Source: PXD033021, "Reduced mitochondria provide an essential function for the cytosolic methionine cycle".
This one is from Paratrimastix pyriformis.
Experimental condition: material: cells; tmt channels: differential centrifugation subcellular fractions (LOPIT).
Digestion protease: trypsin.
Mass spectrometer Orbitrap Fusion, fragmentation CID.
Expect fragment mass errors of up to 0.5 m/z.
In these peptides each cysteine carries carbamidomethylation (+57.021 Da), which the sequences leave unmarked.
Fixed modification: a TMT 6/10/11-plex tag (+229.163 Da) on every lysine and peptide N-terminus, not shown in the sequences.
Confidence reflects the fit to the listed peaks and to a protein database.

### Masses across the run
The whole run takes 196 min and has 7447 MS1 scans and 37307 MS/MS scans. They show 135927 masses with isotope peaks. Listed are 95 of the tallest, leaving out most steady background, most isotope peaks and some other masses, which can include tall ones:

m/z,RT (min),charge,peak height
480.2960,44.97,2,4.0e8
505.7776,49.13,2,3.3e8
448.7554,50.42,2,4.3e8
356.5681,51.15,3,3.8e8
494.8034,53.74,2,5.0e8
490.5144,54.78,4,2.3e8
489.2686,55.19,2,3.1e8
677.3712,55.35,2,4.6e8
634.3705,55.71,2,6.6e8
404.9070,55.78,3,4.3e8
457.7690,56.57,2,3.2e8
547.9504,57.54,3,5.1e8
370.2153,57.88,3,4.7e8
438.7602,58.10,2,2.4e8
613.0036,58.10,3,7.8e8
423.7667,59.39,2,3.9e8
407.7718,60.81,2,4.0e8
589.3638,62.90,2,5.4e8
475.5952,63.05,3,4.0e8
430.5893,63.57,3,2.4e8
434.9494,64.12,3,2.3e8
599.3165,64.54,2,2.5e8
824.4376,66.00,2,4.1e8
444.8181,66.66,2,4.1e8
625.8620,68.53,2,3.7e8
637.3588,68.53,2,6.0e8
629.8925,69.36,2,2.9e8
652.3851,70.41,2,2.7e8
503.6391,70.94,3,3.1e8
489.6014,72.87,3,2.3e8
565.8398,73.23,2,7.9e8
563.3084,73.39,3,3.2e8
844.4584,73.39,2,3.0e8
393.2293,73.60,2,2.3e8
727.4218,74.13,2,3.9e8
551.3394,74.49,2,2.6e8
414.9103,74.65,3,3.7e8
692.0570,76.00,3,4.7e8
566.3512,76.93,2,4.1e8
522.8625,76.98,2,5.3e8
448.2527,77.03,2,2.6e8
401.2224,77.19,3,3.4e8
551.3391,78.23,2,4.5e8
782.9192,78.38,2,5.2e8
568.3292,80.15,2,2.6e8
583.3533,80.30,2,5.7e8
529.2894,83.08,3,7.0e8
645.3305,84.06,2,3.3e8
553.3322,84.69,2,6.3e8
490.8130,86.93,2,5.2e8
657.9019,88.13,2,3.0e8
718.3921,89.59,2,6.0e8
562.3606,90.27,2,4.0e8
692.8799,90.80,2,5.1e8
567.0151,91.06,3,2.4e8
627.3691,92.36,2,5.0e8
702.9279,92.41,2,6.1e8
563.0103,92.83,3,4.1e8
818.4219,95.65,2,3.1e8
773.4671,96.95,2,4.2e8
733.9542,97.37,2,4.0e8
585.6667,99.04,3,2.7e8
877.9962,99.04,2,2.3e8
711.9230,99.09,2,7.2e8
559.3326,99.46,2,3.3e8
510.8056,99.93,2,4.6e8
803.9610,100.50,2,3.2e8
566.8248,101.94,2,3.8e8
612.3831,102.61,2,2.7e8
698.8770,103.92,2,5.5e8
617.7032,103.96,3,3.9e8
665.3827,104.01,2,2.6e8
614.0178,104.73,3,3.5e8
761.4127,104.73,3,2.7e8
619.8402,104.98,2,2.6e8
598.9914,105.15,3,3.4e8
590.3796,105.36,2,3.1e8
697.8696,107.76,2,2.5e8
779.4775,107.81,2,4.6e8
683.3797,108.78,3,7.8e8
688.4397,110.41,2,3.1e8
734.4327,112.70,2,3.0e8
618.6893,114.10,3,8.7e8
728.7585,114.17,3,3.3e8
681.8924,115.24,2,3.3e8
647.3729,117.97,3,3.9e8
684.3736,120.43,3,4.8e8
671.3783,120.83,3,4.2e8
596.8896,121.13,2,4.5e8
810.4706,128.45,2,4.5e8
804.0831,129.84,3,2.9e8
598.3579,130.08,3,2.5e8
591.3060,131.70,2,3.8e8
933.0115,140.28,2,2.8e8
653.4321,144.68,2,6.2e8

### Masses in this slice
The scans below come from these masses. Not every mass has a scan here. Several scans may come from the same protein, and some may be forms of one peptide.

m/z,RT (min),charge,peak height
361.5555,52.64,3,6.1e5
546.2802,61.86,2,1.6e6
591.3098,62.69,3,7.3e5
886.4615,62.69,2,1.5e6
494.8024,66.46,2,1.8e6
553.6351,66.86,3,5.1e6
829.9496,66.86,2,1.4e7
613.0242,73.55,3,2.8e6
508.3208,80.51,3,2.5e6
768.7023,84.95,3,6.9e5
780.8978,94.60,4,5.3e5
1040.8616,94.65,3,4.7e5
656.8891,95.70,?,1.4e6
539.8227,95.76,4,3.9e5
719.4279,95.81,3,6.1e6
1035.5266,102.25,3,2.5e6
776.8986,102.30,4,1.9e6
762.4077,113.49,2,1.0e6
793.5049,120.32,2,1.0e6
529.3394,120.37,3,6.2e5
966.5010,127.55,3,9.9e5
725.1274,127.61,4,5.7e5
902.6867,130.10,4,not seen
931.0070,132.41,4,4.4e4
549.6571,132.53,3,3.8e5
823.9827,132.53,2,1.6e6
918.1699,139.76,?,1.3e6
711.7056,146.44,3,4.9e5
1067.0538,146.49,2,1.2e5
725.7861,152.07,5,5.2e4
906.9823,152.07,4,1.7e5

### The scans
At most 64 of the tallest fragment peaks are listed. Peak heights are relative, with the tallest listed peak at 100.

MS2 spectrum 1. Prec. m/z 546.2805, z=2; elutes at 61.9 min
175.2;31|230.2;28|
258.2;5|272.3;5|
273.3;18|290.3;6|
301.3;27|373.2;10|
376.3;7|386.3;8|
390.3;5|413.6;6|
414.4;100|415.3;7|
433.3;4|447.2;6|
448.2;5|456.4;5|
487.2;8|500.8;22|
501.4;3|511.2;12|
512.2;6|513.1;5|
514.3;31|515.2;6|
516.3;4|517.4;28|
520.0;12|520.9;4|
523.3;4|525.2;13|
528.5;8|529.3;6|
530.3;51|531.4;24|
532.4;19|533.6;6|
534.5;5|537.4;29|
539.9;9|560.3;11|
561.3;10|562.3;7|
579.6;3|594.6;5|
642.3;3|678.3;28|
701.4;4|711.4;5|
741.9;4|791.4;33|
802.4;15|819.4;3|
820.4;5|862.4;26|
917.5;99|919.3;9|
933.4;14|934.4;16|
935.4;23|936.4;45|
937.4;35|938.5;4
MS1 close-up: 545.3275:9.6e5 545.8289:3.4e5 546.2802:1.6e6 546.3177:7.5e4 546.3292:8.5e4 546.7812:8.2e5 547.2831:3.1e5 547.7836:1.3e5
Matches:
#1 ALMPCDR - 0.55
From: Phosphorylated CTD-interacting factor 1 (PAPYR_10961, A0ABQ8U7Q3), if the peptide is right
Fragment annotation:
175.2,y1
272.3,y2-H2O
273.3,a1
290.3,y2
301.3,b1
386.3,a2
414.4,b2
415.3,b2 M+1
517.4,a3
530.3,y4-NH3
531.4,y4-NH3 M+1
537.4,p-H2O^2
642.3,b4
678.3,y5
791.4,y6
802.4,b5
917.5,b6

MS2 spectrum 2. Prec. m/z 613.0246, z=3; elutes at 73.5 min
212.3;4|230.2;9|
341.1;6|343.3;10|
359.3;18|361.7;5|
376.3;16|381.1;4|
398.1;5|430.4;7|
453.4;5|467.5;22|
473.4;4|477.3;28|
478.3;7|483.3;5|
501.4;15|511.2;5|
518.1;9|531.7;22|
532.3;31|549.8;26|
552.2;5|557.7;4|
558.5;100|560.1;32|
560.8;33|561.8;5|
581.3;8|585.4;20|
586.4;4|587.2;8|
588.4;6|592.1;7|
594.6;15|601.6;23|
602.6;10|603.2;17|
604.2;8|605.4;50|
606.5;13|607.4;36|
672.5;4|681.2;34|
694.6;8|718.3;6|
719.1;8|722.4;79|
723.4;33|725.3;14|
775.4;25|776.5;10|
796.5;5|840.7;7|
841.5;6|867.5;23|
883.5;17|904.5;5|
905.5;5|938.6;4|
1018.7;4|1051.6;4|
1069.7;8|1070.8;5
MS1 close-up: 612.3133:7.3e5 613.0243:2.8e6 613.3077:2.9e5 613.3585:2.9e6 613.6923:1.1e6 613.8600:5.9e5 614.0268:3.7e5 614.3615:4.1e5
Matches:
#1 LLEHPNEGIQTK - 0.99
From: Vacuolar protein 8 (PAPYR_4553, A0ABQ8UMI9)
Fragment annotation:
343.3,b1
359.3,y1-NH3
361.7,b4^2
376.3,y1
467.5,b6^2
477.3,y2
478.3,y2 M+1
531.7,b7^2
549.8,y8-NH3^2 or y8-H2O^2
558.5,y8^2
560.8,b8^2
585.4,b3
586.4,b3 M+1
605.4,y3
606.5,y3 M+1
607.4,p-H2O^3
681.2,b10^2
722.4,b4
723.4,b4 M+1
775.4,y5
776.5,y5 M+1
904.5,y6
1018.7,y7

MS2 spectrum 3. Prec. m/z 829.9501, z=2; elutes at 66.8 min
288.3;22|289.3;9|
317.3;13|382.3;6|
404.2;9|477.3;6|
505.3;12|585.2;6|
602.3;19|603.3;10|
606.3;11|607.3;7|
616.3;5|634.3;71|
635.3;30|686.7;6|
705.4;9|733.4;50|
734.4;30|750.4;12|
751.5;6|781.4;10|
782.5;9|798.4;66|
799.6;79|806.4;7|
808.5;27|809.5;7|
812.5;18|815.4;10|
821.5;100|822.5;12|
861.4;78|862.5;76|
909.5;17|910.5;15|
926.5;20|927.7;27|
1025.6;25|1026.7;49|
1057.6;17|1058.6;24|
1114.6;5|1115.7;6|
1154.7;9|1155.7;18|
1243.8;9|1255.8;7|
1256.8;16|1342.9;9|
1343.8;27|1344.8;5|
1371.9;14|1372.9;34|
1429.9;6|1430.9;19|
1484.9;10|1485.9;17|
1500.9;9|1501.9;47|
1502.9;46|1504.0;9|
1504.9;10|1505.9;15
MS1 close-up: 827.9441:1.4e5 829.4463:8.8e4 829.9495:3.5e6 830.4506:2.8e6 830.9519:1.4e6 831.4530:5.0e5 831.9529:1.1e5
Matches:
#1 SSTEVQPVGQELR - 0.99
From: Transmembrane protein (PAPYR_5524, A0ABQ8UHP5)
Fragment annotation:
288.3,y2
317.3,b1
404.2,b2
477.3,a3
505.3,b3
585.2,y5-NH3
602.3,y5
603.3,y5 M+1
606.3,a4
616.3,b4-H2O
634.3,b4
635.3,b4 M+1
705.4,a5
733.4,b5
734.4,b5 M+1
781.4,y7-NH3
798.4,y7
861.4,b6
909.5,y8-NH3
926.5,y8
1025.6,y9
1057.6,b8
1114.6,b9
1154.7,y10
1255.8,y11
1484.9,b12

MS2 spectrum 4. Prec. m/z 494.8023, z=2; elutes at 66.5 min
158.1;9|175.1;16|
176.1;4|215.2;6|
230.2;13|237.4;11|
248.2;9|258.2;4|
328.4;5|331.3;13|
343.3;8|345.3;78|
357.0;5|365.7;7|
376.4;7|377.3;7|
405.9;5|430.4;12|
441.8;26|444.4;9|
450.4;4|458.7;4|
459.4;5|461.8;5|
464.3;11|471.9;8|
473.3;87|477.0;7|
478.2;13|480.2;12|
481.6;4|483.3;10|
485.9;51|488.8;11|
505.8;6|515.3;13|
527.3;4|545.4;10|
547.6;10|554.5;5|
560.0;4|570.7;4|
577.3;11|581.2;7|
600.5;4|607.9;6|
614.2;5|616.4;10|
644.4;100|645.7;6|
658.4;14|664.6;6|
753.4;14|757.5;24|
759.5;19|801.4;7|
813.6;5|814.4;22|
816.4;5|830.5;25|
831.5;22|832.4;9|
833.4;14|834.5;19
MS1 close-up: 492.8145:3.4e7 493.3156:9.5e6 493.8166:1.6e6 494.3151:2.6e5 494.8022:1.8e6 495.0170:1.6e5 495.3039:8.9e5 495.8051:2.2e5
Matches:
#1 TLAEIGR - 0.98
From: Syntaxin 5 (PAPYR_2339, A0ABQ8USI1)
Fragment annotation:
158.1,y1-NH3
175.1,y1
215.2,y2-NH3
331.3,b1
345.3,y3
444.4,b2
485.9,p-H2O^2
515.3,b3
527.3,y5-H2O
545.4,y5
616.4,a4
644.4,b4
658.4,y6
757.5,b5
814.4,b6

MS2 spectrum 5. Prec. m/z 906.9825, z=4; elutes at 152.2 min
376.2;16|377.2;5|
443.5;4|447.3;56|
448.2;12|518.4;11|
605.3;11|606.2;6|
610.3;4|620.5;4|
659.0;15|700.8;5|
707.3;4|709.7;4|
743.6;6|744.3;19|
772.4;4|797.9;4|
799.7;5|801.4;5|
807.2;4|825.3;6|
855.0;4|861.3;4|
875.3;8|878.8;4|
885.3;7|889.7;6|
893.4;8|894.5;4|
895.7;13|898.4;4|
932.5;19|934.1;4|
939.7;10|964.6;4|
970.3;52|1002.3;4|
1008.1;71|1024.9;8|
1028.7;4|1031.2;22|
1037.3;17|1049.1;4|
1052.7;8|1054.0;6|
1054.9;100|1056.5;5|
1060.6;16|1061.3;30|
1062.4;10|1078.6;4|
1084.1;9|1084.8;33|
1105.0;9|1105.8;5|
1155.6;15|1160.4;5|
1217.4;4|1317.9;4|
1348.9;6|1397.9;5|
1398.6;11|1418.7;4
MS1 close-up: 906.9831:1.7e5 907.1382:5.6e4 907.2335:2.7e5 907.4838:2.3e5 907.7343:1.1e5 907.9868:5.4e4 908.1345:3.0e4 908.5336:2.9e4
Matches:
#1 VEGEQLCDGVTSPFPGTDTHGPLAVLLSAAK - 0.99
From: 4-hydroxyphenylacetate decarboxylase-activating enzyme fusion protein (PAPYR_2001, A0ABQ8UUK9)
Fragment annotation:
376.2,y1
377.2,y1 M+1
447.3,y2
448.2,y2 M+1
518.4,y3
605.3,y4
659.0,b10^2
744.3,a5
772.4,b5
885.3,b6
1061.3,y19^2
1105.0,y20^2
1155.6,y21^2
1160.4,b8
1217.4,b9
1397.9,b25^2

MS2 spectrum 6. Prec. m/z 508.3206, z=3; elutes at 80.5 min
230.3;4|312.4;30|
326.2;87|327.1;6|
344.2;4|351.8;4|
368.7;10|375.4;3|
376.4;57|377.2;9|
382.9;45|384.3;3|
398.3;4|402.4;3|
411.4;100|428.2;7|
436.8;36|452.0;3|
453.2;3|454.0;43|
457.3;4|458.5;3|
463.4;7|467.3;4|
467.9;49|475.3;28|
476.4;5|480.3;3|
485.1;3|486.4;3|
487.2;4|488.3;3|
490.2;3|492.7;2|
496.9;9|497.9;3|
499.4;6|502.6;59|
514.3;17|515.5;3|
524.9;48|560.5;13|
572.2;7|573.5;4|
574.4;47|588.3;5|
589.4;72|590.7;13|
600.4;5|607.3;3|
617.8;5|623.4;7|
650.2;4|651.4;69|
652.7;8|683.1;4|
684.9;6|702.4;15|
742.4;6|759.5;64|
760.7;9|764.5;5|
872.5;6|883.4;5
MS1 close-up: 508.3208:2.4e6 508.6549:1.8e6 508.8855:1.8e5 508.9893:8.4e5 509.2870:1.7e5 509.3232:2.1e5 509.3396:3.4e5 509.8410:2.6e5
Matches:
#1 NLGHIGINVK - 0.99
From: Syntaxin 5 (PAPYR_2339, A0ABQ8USI1)
Fragment annotation:
326.2,b4^2
344.2,b1
376.4,y1
377.2,y1 M+1
382.9,b5^2
411.4,b6^2
436.8,y6^2
467.9,b7^2
475.3,y2
476.4,y2 M+1
502.6,p-H2O^3
514.3,b3
515.5,b3 M+1
524.9,b8^2
574.4,b9^2
589.4,y3
590.7,y9^2
651.4,b4
702.4,y4
759.5,y5
760.7,y5 M+1
764.5,b5
872.5,y6

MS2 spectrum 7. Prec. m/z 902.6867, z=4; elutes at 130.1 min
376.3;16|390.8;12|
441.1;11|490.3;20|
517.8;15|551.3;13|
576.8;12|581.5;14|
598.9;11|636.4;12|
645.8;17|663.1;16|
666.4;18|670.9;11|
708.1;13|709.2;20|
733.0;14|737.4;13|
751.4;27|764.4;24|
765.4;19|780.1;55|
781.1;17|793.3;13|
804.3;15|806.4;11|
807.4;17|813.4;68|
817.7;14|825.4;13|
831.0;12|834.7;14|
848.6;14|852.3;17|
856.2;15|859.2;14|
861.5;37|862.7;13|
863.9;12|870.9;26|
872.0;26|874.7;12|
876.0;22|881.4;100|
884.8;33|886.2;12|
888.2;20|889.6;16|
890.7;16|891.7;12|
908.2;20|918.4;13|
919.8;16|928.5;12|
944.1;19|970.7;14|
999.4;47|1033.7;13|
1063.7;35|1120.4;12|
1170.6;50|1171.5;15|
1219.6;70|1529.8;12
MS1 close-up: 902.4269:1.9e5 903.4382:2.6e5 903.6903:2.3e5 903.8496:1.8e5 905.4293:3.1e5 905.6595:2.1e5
Matches:
#1 YAAMGGCTEPTLEGMSYGIVQAGFVNHCK via the M+1 peak - 0.35
#2 YAAMGGCTEPTLEGMSYGIVQ(+0.98)AGFVNHCK - 0.15
From: 4-hydroxyphenylacetate decarboxylase-activating enzyme fusion protein (PAPYR_2001, A0ABQ8UUK9), if the peptide is right
Fragment annotation, taking the likeliest candidate:
376.3,y1
581.5,y8^2
666.4,b4
751.4,y11^2
780.1,y12^2
813.4,y20^3
825.4,b14-H2O^2
834.7,b14^2
861.5,y13^2
970.7,y15^2
999.4,y16^2
1033.7,y6
1063.7,y17^2
1120.4,y18^2
1170.6,b9 or y19^2

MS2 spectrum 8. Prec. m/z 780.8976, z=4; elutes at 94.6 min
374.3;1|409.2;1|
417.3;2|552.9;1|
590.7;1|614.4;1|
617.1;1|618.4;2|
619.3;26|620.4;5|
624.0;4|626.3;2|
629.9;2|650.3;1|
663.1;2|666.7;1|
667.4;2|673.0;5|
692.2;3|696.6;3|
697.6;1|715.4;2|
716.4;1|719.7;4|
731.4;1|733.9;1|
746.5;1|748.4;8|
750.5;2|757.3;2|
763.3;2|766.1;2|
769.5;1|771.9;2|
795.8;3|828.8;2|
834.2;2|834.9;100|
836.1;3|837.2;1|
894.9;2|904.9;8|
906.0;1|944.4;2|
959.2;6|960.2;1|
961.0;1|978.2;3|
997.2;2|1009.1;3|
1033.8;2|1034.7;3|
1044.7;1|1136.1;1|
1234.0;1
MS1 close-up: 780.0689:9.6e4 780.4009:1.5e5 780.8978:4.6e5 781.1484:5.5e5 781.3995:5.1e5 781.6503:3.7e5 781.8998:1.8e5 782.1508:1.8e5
Matches:
#1 DANRPDSNQSM(+15.99)EPTVEAGKPLYGGL - 0.99
From: Transmembrane protein (PAPYR_5524, A0ABQ8UHP5)
Fragment annotation:
619.3,y6
620.4,y6 M+1
795.8,b12^2
834.9,b19^3
1009.1,b16^2
1033.8,y8

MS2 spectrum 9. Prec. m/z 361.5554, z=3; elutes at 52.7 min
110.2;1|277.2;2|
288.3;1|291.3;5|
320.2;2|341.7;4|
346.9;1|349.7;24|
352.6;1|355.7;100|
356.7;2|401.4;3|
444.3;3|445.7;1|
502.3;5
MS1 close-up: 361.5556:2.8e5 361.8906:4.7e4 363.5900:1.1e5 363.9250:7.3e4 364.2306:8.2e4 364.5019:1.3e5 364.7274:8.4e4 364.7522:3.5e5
Matches:
#1 VDHTLIR - 0.95
From: 4-hydroxyphenylacetate decarboxylase-activating enzyme fusion protein (PAPYR_2001, A0ABQ8UUK9)
Fragment annotation:
291.3,b3^2
341.7,b4^2
355.7,p-H2O^3
401.4,y3
444.3,b2
502.3,y4

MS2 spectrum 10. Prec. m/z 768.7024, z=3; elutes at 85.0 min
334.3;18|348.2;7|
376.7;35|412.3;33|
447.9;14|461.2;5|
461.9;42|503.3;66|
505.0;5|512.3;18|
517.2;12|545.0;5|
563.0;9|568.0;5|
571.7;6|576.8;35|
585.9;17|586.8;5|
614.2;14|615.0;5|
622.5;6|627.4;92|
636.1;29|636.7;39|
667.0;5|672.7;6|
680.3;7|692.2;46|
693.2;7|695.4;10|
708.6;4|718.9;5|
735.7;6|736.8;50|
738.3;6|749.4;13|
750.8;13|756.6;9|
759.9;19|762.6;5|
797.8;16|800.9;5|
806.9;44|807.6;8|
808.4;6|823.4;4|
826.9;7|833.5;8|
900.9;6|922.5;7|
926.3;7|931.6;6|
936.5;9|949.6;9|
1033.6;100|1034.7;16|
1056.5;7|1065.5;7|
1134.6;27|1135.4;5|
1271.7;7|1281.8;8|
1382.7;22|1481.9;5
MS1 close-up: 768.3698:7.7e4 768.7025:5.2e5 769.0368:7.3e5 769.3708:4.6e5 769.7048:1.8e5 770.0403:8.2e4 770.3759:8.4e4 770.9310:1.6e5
Matches:
#1 ACPHGAVTFTPEN(+0.98)GPTFDR - 0.99
From: 4-hydroxyphenylacetate decarboxylase-activating enzyme fusion protein (PAPYR_2001, A0ABQ8UUK9)
Fragment annotation:
348.2,b4^2
376.7,b5^2
412.3,b6^2
461.2,b2
461.9,b7^2
512.3,b8^2
517.2,y9^2
568.0,y10^2
576.8,b9-H2O^2
585.9,b9^2
627.4,b10-H2O^2
636.7,b10^2
692.2,y6 or y12^2
695.4,b4
749.4,b12^2
806.9,b13^2
823.4,b6
936.5,y8
1033.6,y9
1034.7,y9 M+1
1065.5,b18^2
1134.6,y10
1135.4,y10 M+1
1271.7,b10
1281.8,y11
1382.7,y12

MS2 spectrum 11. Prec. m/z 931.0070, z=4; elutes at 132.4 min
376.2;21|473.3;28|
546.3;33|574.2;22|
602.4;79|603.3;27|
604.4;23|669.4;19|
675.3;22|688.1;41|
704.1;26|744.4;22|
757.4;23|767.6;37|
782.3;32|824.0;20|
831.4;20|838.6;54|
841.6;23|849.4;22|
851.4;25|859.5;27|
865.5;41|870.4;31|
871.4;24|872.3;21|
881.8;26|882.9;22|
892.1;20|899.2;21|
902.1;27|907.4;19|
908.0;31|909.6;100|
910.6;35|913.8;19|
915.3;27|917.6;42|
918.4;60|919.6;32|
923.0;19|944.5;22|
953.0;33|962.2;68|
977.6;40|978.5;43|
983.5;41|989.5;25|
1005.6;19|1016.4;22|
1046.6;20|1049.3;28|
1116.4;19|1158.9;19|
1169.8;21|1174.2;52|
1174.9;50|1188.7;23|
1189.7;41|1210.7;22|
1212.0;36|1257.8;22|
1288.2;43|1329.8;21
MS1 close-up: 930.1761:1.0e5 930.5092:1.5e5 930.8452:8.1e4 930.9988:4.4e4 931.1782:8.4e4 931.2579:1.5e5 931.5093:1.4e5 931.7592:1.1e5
Matches:
#1 VEALDKEYQNLTQQIDVQTHAYEGLK - 0.98
From: Vacuolar protein 8 (PAPYR_4553, A0ABQ8UMI9)
Fragment annotation:
376.2,y1
546.3,y3
675.3,y4
688.1,y10^2
704.1,b8^2
757.4,b5
838.6,y5
881.8,b11^2
909.6,y6
910.6,y6 M+1
962.2,b21^3
1016.4,b22^3
1046.6,y7
1174.2,b16^2
1288.2,b18^2

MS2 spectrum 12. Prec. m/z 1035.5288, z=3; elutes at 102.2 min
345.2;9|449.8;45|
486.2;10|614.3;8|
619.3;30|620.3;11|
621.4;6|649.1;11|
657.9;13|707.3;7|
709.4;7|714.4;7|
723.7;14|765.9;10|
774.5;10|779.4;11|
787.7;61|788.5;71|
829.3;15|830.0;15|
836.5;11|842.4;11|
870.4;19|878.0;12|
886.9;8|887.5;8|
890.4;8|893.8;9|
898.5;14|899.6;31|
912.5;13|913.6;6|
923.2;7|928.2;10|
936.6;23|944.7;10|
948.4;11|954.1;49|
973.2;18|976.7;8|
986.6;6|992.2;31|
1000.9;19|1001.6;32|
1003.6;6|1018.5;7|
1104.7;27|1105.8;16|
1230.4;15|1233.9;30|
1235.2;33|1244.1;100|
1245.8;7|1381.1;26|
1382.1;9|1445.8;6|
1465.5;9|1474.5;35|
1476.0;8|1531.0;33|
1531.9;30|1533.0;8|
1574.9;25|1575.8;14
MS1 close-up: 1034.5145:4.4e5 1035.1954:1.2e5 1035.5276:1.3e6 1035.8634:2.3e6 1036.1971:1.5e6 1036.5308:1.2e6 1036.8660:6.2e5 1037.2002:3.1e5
Matches:
#1 DANRPDSNQSMEPTVEAGKPLYGGL - 0.99
From: Transmembrane protein (PAPYR_5524, A0ABQ8UHP5)
Fragment annotation:
345.2,b1
449.8,b6^2
614.3,b9^2
657.9,b10^2
723.7,b11^2
765.9,y13^2
787.7,b12^2
836.5,b13^2
878.0,b14-H2O^2
898.5,b6
899.6,b21^3
936.6,b15^2
954.1,b22^3
973.2,b23^3
976.7,y7
992.2,b24^3 or b16-H2O^2
1000.9,b16^2
1003.6,y17^2
1104.7,y9
1105.8,y9 M+1
1233.9,y10
1244.1,b19^2
1381.1,y24^2
1445.8,b11
1531.0,y13
1531.9,y13 M+1
1574.9,b12
1575.8,b12 M+1

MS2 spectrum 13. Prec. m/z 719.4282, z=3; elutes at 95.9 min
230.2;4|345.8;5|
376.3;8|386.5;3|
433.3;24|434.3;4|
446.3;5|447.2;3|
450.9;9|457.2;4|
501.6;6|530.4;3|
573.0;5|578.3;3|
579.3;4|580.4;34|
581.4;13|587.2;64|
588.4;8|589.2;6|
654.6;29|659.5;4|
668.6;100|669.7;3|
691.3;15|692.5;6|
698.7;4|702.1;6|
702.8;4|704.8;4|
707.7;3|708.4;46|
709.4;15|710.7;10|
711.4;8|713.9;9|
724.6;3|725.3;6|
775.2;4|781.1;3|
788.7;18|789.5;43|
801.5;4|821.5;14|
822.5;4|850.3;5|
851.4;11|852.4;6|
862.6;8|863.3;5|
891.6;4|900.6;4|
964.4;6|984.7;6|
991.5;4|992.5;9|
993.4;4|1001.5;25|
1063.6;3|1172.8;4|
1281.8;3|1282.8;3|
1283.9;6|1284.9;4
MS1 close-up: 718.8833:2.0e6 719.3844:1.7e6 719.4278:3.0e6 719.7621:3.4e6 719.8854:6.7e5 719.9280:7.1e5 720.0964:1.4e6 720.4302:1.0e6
Matches:
#1 KLAETGNYIQFGK - 0.99
From: 4-hydroxyphenylacetate decarboxylase-activating enzyme fusion protein (PAPYR_2001, A0ABQ8UUK9)
Fragment annotation:
376.3,y1
386.5,b3^2
433.3,y2
434.3,y2 M+1
450.9,b4^2
580.4,y3
581.4,y3 M+1
587.2,b7^2
668.6,b8^2
691.3,y4-NH3
692.5,y4-NH3 M+1
708.4,y4
709.4,y4 M+1
788.7,b10^2
821.5,y5
822.5,y5 M+1
862.6,b11^2
900.6,b4
1001.5,b5
1172.8,b7

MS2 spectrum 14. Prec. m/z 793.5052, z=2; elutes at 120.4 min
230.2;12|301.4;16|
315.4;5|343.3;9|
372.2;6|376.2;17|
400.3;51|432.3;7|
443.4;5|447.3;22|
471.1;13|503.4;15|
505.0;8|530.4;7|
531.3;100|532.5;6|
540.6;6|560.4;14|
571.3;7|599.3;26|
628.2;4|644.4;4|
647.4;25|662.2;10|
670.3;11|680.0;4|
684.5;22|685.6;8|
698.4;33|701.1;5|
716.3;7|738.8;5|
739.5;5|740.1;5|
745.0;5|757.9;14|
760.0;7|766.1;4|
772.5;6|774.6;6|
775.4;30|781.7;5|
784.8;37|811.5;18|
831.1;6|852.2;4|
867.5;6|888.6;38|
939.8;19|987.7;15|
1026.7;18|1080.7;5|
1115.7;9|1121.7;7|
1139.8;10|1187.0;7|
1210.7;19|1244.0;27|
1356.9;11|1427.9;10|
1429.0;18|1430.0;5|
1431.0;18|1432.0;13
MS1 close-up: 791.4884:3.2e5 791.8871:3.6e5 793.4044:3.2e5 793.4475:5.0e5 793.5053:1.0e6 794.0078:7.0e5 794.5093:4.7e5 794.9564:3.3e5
Matches:
#1 IGAQVLQSLAK - 0.99
From: Vacuolar protein 8 (PAPYR_4553, A0ABQ8UMI9)
Fragment annotation:
315.4,a1
343.3,b1
372.2,a2
376.2,y1
400.3,b2
443.4,a3
447.3,y2
471.1,b3
560.4,y3
571.3,a4
599.3,b4
647.4,y4
698.4,b5
775.4,y5
784.8,p-H2O^2
811.5,b6
888.6,y6
939.8,b7
987.7,y7
1026.7,b8
1115.7,y8
1121.7,b9-H2O
1139.8,b9
1210.7,b10
1244.0,y10

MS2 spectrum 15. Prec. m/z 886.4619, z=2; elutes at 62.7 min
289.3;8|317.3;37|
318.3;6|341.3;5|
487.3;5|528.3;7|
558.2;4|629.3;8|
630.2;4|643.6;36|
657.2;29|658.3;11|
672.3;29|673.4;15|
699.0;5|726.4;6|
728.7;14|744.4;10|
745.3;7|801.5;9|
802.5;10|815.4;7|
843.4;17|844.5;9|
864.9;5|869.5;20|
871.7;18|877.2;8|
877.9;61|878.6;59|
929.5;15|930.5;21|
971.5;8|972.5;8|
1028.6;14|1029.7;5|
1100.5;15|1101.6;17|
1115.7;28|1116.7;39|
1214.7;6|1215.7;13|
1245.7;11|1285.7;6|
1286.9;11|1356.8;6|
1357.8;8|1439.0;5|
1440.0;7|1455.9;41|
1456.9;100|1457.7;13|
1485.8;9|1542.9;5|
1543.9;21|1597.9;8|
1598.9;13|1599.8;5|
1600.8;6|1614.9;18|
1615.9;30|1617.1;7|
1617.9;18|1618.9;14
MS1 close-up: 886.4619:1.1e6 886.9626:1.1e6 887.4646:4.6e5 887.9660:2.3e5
Matches:
#1 SPNESVQENAAGAIR - 0.99
From: Vacuolar protein 8 (PAPYR_4553, A0ABQ8UMI9)
Fragment annotation:
289.3,a1
317.3,b1
341.3,y3-H2O
487.3,y5
528.3,b3
629.3,a4
657.2,b4
658.3,b4 M+1
672.3,y7
673.4,y7 M+1
726.4,b5-H2O
728.7,y14^2
744.4,b5
801.5,y8
815.4,a6
843.4,b6
844.5,b6 M+1
929.5,y9
971.5,b7
1028.6,y10
1029.7,y10 M+1
1100.5,b8
1115.7,y11
1214.7,b9
1285.7,b10
1356.8,b11
1455.9,y14
1597.9,b14

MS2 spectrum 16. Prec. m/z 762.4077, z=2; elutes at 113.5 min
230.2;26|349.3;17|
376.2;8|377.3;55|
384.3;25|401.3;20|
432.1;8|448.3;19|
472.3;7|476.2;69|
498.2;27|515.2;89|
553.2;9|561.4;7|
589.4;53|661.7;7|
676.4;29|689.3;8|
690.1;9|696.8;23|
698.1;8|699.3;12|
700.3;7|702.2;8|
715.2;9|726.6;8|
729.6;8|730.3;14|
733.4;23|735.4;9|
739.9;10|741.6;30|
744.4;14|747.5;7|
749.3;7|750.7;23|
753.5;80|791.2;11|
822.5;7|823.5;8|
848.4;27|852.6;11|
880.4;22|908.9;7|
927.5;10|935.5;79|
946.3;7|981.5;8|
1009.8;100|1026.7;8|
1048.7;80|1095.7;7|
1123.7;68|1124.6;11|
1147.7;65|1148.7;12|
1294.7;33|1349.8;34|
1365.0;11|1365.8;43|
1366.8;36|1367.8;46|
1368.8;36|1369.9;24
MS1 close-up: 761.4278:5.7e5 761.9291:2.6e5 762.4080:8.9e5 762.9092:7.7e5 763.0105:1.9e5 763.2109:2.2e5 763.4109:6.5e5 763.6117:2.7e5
Matches:
#1 FVLSGFENPER - 0.99
From: DNA repair protein XRCC1 (PAPYR_3066, A0ABQ8UNQ3)
Fragment annotation:
349.3,a1
377.3,b1
384.3,y3-NH3
401.3,y3
448.3,a2
476.2,b2
498.2,y4-NH3
515.2,y4
561.4,a3
589.4,b3
676.4,b4
733.4,b5
753.5,p-H2O^2
791.2,y6
848.4,y7
852.6,a6
880.4,b6
935.5,y8
1009.8,b7
1048.7,y9
1095.7,a8
1123.7,b8
1124.6,b8 M+1
1147.7,y10
1148.7,y10 M+1
1349.8,b10

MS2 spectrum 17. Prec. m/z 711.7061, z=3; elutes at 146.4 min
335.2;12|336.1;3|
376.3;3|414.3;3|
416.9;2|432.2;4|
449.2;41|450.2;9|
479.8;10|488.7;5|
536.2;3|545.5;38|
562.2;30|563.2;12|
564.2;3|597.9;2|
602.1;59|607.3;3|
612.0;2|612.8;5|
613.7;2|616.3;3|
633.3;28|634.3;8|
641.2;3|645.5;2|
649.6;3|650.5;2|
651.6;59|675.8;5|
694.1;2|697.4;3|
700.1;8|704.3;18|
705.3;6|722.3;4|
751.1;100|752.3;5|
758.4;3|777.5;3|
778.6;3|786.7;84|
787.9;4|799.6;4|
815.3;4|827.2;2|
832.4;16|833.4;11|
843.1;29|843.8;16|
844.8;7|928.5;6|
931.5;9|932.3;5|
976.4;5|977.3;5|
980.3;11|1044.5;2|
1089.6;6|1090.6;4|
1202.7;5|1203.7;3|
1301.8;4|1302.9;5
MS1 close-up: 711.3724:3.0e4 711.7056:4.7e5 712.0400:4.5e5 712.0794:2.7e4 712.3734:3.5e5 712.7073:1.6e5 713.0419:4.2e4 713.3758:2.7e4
Matches:
#1 GDNELSMLLVQAAINCR - 0.99
From: 4-hydroxyphenylacetate decarboxylase-activating enzyme fusion protein (PAPYR_2001, A0ABQ8UUK9)
Fragment annotation:
335.2,y2
432.2,y3-NH3
449.2,y3
450.2,y3 M+1
536.2,b8-H2O^2
545.5,b8^2
562.2,y4
563.2,y4 M+1
602.1,b9^2
616.3,y5-NH3
633.3,y5
634.3,y5 M+1
651.6,b10^2
704.3,y6
705.3,y6 M+1
751.1,b12^2
758.4,b5
786.7,b13^2
815.3,y7-NH3
832.4,y7
833.4,y7 M+1
843.1,b14^2
931.5,y8
932.3,y8 M+1
976.4,b7
980.3,b16^2
1044.5,y9
1089.6,b8
1090.6,b8 M+1
1202.7,b9
1203.7,b9 M+1
1301.8,b10

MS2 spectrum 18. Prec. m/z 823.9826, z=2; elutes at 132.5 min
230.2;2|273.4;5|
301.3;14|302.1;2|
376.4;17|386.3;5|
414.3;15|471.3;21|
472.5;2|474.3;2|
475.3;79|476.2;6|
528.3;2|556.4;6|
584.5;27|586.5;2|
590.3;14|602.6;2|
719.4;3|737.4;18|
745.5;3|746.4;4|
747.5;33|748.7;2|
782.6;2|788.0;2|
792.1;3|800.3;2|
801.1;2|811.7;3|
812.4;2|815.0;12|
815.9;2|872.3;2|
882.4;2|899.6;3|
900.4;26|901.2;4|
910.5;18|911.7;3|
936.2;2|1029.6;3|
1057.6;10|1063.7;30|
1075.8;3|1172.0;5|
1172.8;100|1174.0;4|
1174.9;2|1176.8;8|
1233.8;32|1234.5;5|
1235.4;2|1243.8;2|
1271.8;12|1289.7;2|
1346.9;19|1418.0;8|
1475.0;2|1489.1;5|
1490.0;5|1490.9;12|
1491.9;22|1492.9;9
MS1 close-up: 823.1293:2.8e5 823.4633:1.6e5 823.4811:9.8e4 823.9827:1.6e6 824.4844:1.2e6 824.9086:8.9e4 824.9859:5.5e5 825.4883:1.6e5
Matches:
#1 AIGLYYFDVK - 0.99
From: 4-hydroxyphenylacetate decarboxylase-activating enzyme fusion protein (PAPYR_2001, A0ABQ8UUK9)
Fragment annotation:
273.4,a1
301.3,b1
376.4,y1
386.3,a2
414.3,b2
471.3,b3
475.3,y2
476.2,y2 M+1
556.4,a4
584.5,b4
590.3,y3
737.4,y4
747.5,b5
748.7,b5 M+1
815.0,p-H2O^2
900.4,y5
910.5,b6
911.7,b6 M+1
1029.6,a7
1057.6,b7
1063.7,y6
1172.8,b8
1176.8,y7
1233.8,y8
1243.8,a9
1271.8,b9
1346.9,y9

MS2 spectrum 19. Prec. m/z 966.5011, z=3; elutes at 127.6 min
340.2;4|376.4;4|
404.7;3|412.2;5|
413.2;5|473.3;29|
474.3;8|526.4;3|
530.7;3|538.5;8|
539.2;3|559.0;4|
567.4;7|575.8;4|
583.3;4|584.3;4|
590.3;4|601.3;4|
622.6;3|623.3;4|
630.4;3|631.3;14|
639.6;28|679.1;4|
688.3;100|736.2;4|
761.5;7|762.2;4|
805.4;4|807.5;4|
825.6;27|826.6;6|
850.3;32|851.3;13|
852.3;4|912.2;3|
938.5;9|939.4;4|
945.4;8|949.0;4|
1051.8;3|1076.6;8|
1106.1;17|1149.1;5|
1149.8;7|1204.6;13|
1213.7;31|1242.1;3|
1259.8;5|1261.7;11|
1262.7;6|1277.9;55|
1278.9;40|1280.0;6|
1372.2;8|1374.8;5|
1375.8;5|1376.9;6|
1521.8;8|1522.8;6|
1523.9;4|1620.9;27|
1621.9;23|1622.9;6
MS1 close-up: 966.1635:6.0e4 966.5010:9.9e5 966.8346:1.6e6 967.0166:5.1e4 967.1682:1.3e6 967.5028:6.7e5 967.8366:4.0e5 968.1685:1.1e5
Matches:
#1 WCCNPEGQLFVPELLHSQPK - 0.99
From: 4-hydroxyphenylacetate decarboxylase-activating enzyme fusion protein (PAPYR_2001, A0ABQ8UUK9)
Fragment annotation:
376.4,y1
473.3,y2
474.3,y2 M+1
526.4,y7^2
601.3,y3
631.3,b8^2
639.6,y9^2
688.3,y4
736.2,b3
761.5,b10^2
807.5,y5-H2O
825.6,y5
826.6,y5 M+1
850.3,b4
851.3,b4 M+1
938.5,y6
939.4,y6 M+1
1051.8,y7
1076.6,b6
1149.1,b17^2
1259.8,y9-H2O
1261.7,b8 or b19^2
1277.9,y9
1278.9,y9 M+1
1374.8,b9
1376.9,y10
1521.8,b10
1522.8,b10 M+1
1620.9,b11
1621.9,b11 M+1

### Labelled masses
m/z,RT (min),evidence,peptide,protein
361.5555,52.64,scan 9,VDHTLIR,4-hydroxyphenylacetate decarboxylase-activating enzyme fusion protein (A0ABQ8UUK9)
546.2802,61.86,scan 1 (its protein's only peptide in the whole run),ALMPCDR (uncertain),"Phosphorylated CTD-interacting factor 1 (A0ABQ8U7Q3), if the peptide is right (rests on one peptide)"
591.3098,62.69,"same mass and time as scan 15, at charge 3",SPNESVQENAAGAIR,Vacuolar protein 8 (A0ABQ8UMI9)
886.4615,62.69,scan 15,SPNESVQENAAGAIR,Vacuolar protein 8 (A0ABQ8UMI9)
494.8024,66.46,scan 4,TLAEIGR,Syntaxin 5 (A0ABQ8USI1)
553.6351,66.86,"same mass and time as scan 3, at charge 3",SSTEVQPVGQELR,Transmembrane protein (A0ABQ8UHP5)
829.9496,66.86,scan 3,SSTEVQPVGQELR,Transmembrane protein (A0ABQ8UHP5)
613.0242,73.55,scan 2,LLEHPNEGIQTK,Vacuolar protein 8 (A0ABQ8UMI9)
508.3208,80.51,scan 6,NLGHIGINVK,Syntaxin 5 (A0ABQ8USI1)
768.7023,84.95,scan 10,ACPHGAVTFTPEN(+0.98)GPTFDR,4-hydroxyphenylacetate decarboxylase-activating enzyme fusion protein (A0ABQ8UUK9)
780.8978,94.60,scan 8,DANRPDSNQSM(+15.99)EPTVEAGKPLYGGL,Transmembrane protein (A0ABQ8UHP5)
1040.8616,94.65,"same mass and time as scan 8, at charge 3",DANRPDSNQSM(+15.99)EPTVEAGKPLYGGL,Transmembrane protein (A0ABQ8UHP5)
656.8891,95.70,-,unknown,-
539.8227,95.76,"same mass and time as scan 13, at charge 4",KLAETGNYIQFGK,4-hydroxyphenylacetate decarboxylase-activating enzyme fusion protein (A0ABQ8UUK9)
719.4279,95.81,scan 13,KLAETGNYIQFGK,4-hydroxyphenylacetate decarboxylase-activating enzyme fusion protein (A0ABQ8UUK9)
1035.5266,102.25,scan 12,DANRPDSNQSMEPTVEAGKPLYGGL,Transmembrane protein (A0ABQ8UHP5)
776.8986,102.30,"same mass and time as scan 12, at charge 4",DANRPDSNQSMEPTVEAGKPLYGGL,Transmembrane protein (A0ABQ8UHP5)
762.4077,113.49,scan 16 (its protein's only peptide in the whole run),FVLSGFENPER,DNA repair protein XRCC1 (A0ABQ8UNQ3) (rests on one peptide)
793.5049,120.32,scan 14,IGAQVLQSLAK,Vacuolar protein 8 (A0ABQ8UMI9)
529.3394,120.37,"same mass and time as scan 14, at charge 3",IGAQVLQSLAK,Vacuolar protein 8 (A0ABQ8UMI9)
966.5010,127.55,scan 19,WCCNPEGQLFVPELLHSQPK,4-hydroxyphenylacetate decarboxylase-activating enzyme fusion protein (A0ABQ8UUK9)
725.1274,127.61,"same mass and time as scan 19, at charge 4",WCCNPEGQLFVPELLHSQPK,4-hydroxyphenylacetate decarboxylase-activating enzyme fusion protein (A0ABQ8UUK9)
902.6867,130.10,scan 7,YAAMGGCTEPTLEGMSYGIVQAGFVNHCK via the M+1 peak (only a guess),"4-hydroxyphenylacetate decarboxylase-activating enzyme fusion protein (A0ABQ8UUK9), if the peptide is right"
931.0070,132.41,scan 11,VEALDKEYQNLTQQIDVQTHAYEGLK,Vacuolar protein 8 (A0ABQ8UMI9)
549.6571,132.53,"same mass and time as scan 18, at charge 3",AIGLYYFDVK,4-hydroxyphenylacetate decarboxylase-activating enzyme fusion protein (A0ABQ8UUK9)
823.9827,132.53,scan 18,AIGLYYFDVK,4-hydroxyphenylacetate decarboxylase-activating enzyme fusion protein (A0ABQ8UUK9)
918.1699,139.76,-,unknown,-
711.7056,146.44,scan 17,GDNELSMLLVQAAINCR,4-hydroxyphenylacetate decarboxylase-activating enzyme fusion protein (A0ABQ8UUK9)
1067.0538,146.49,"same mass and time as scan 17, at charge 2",GDNELSMLLVQAAINCR,4-hydroxyphenylacetate decarboxylase-activating enzyme fusion protein (A0ABQ8UUK9)
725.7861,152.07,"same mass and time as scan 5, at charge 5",VEGEQLCDGVTSPFPGTDTHGPLAVLLSAAK,4-hydroxyphenylacetate decarboxylase-activating enzyme fusion protein (A0ABQ8UUK9)
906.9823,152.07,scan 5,VEGEQLCDGVTSPFPGTDTHGPLAVLLSAAK,4-hydroxyphenylacetate decarboxylase-activating enzyme fusion protein (A0ABQ8UUK9)

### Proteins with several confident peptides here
- Scans 2, 11, 14 and 15: 4 peptides of Vacuolar protein 8 (PAPYR_4553, A0ABQ8UMI9). These scans cover residues 72-97, 404-415, 550-564 and 890-900 of its 940 residues.
- Scans 3, 8 and 12: 2 peptides of Transmembrane protein (PAPYR_5524, A0ABQ8UHP5). These scans cover residues 362-399 of its 399 residues.
- Scans 4 and 6: 2 peptides of Syntaxin 5 (PAPYR_2339, A0ABQ8USI1). These scans cover residues 51-60 and 230-236 of its 306 residues.
- Scans 5, 9, 10, 13, 17, 18 and 19: 7 peptides of 4-hydroxyphenylacetate decarboxylase-activating enzyme fusion protein (PAPYR_2001, A0ABQ8UUK9). These scans cover residues 105-117, 371-387, 676-713, 871-890, 900-918 and 1020-1029 of its 1169 residues. Scan 7 may belong here too.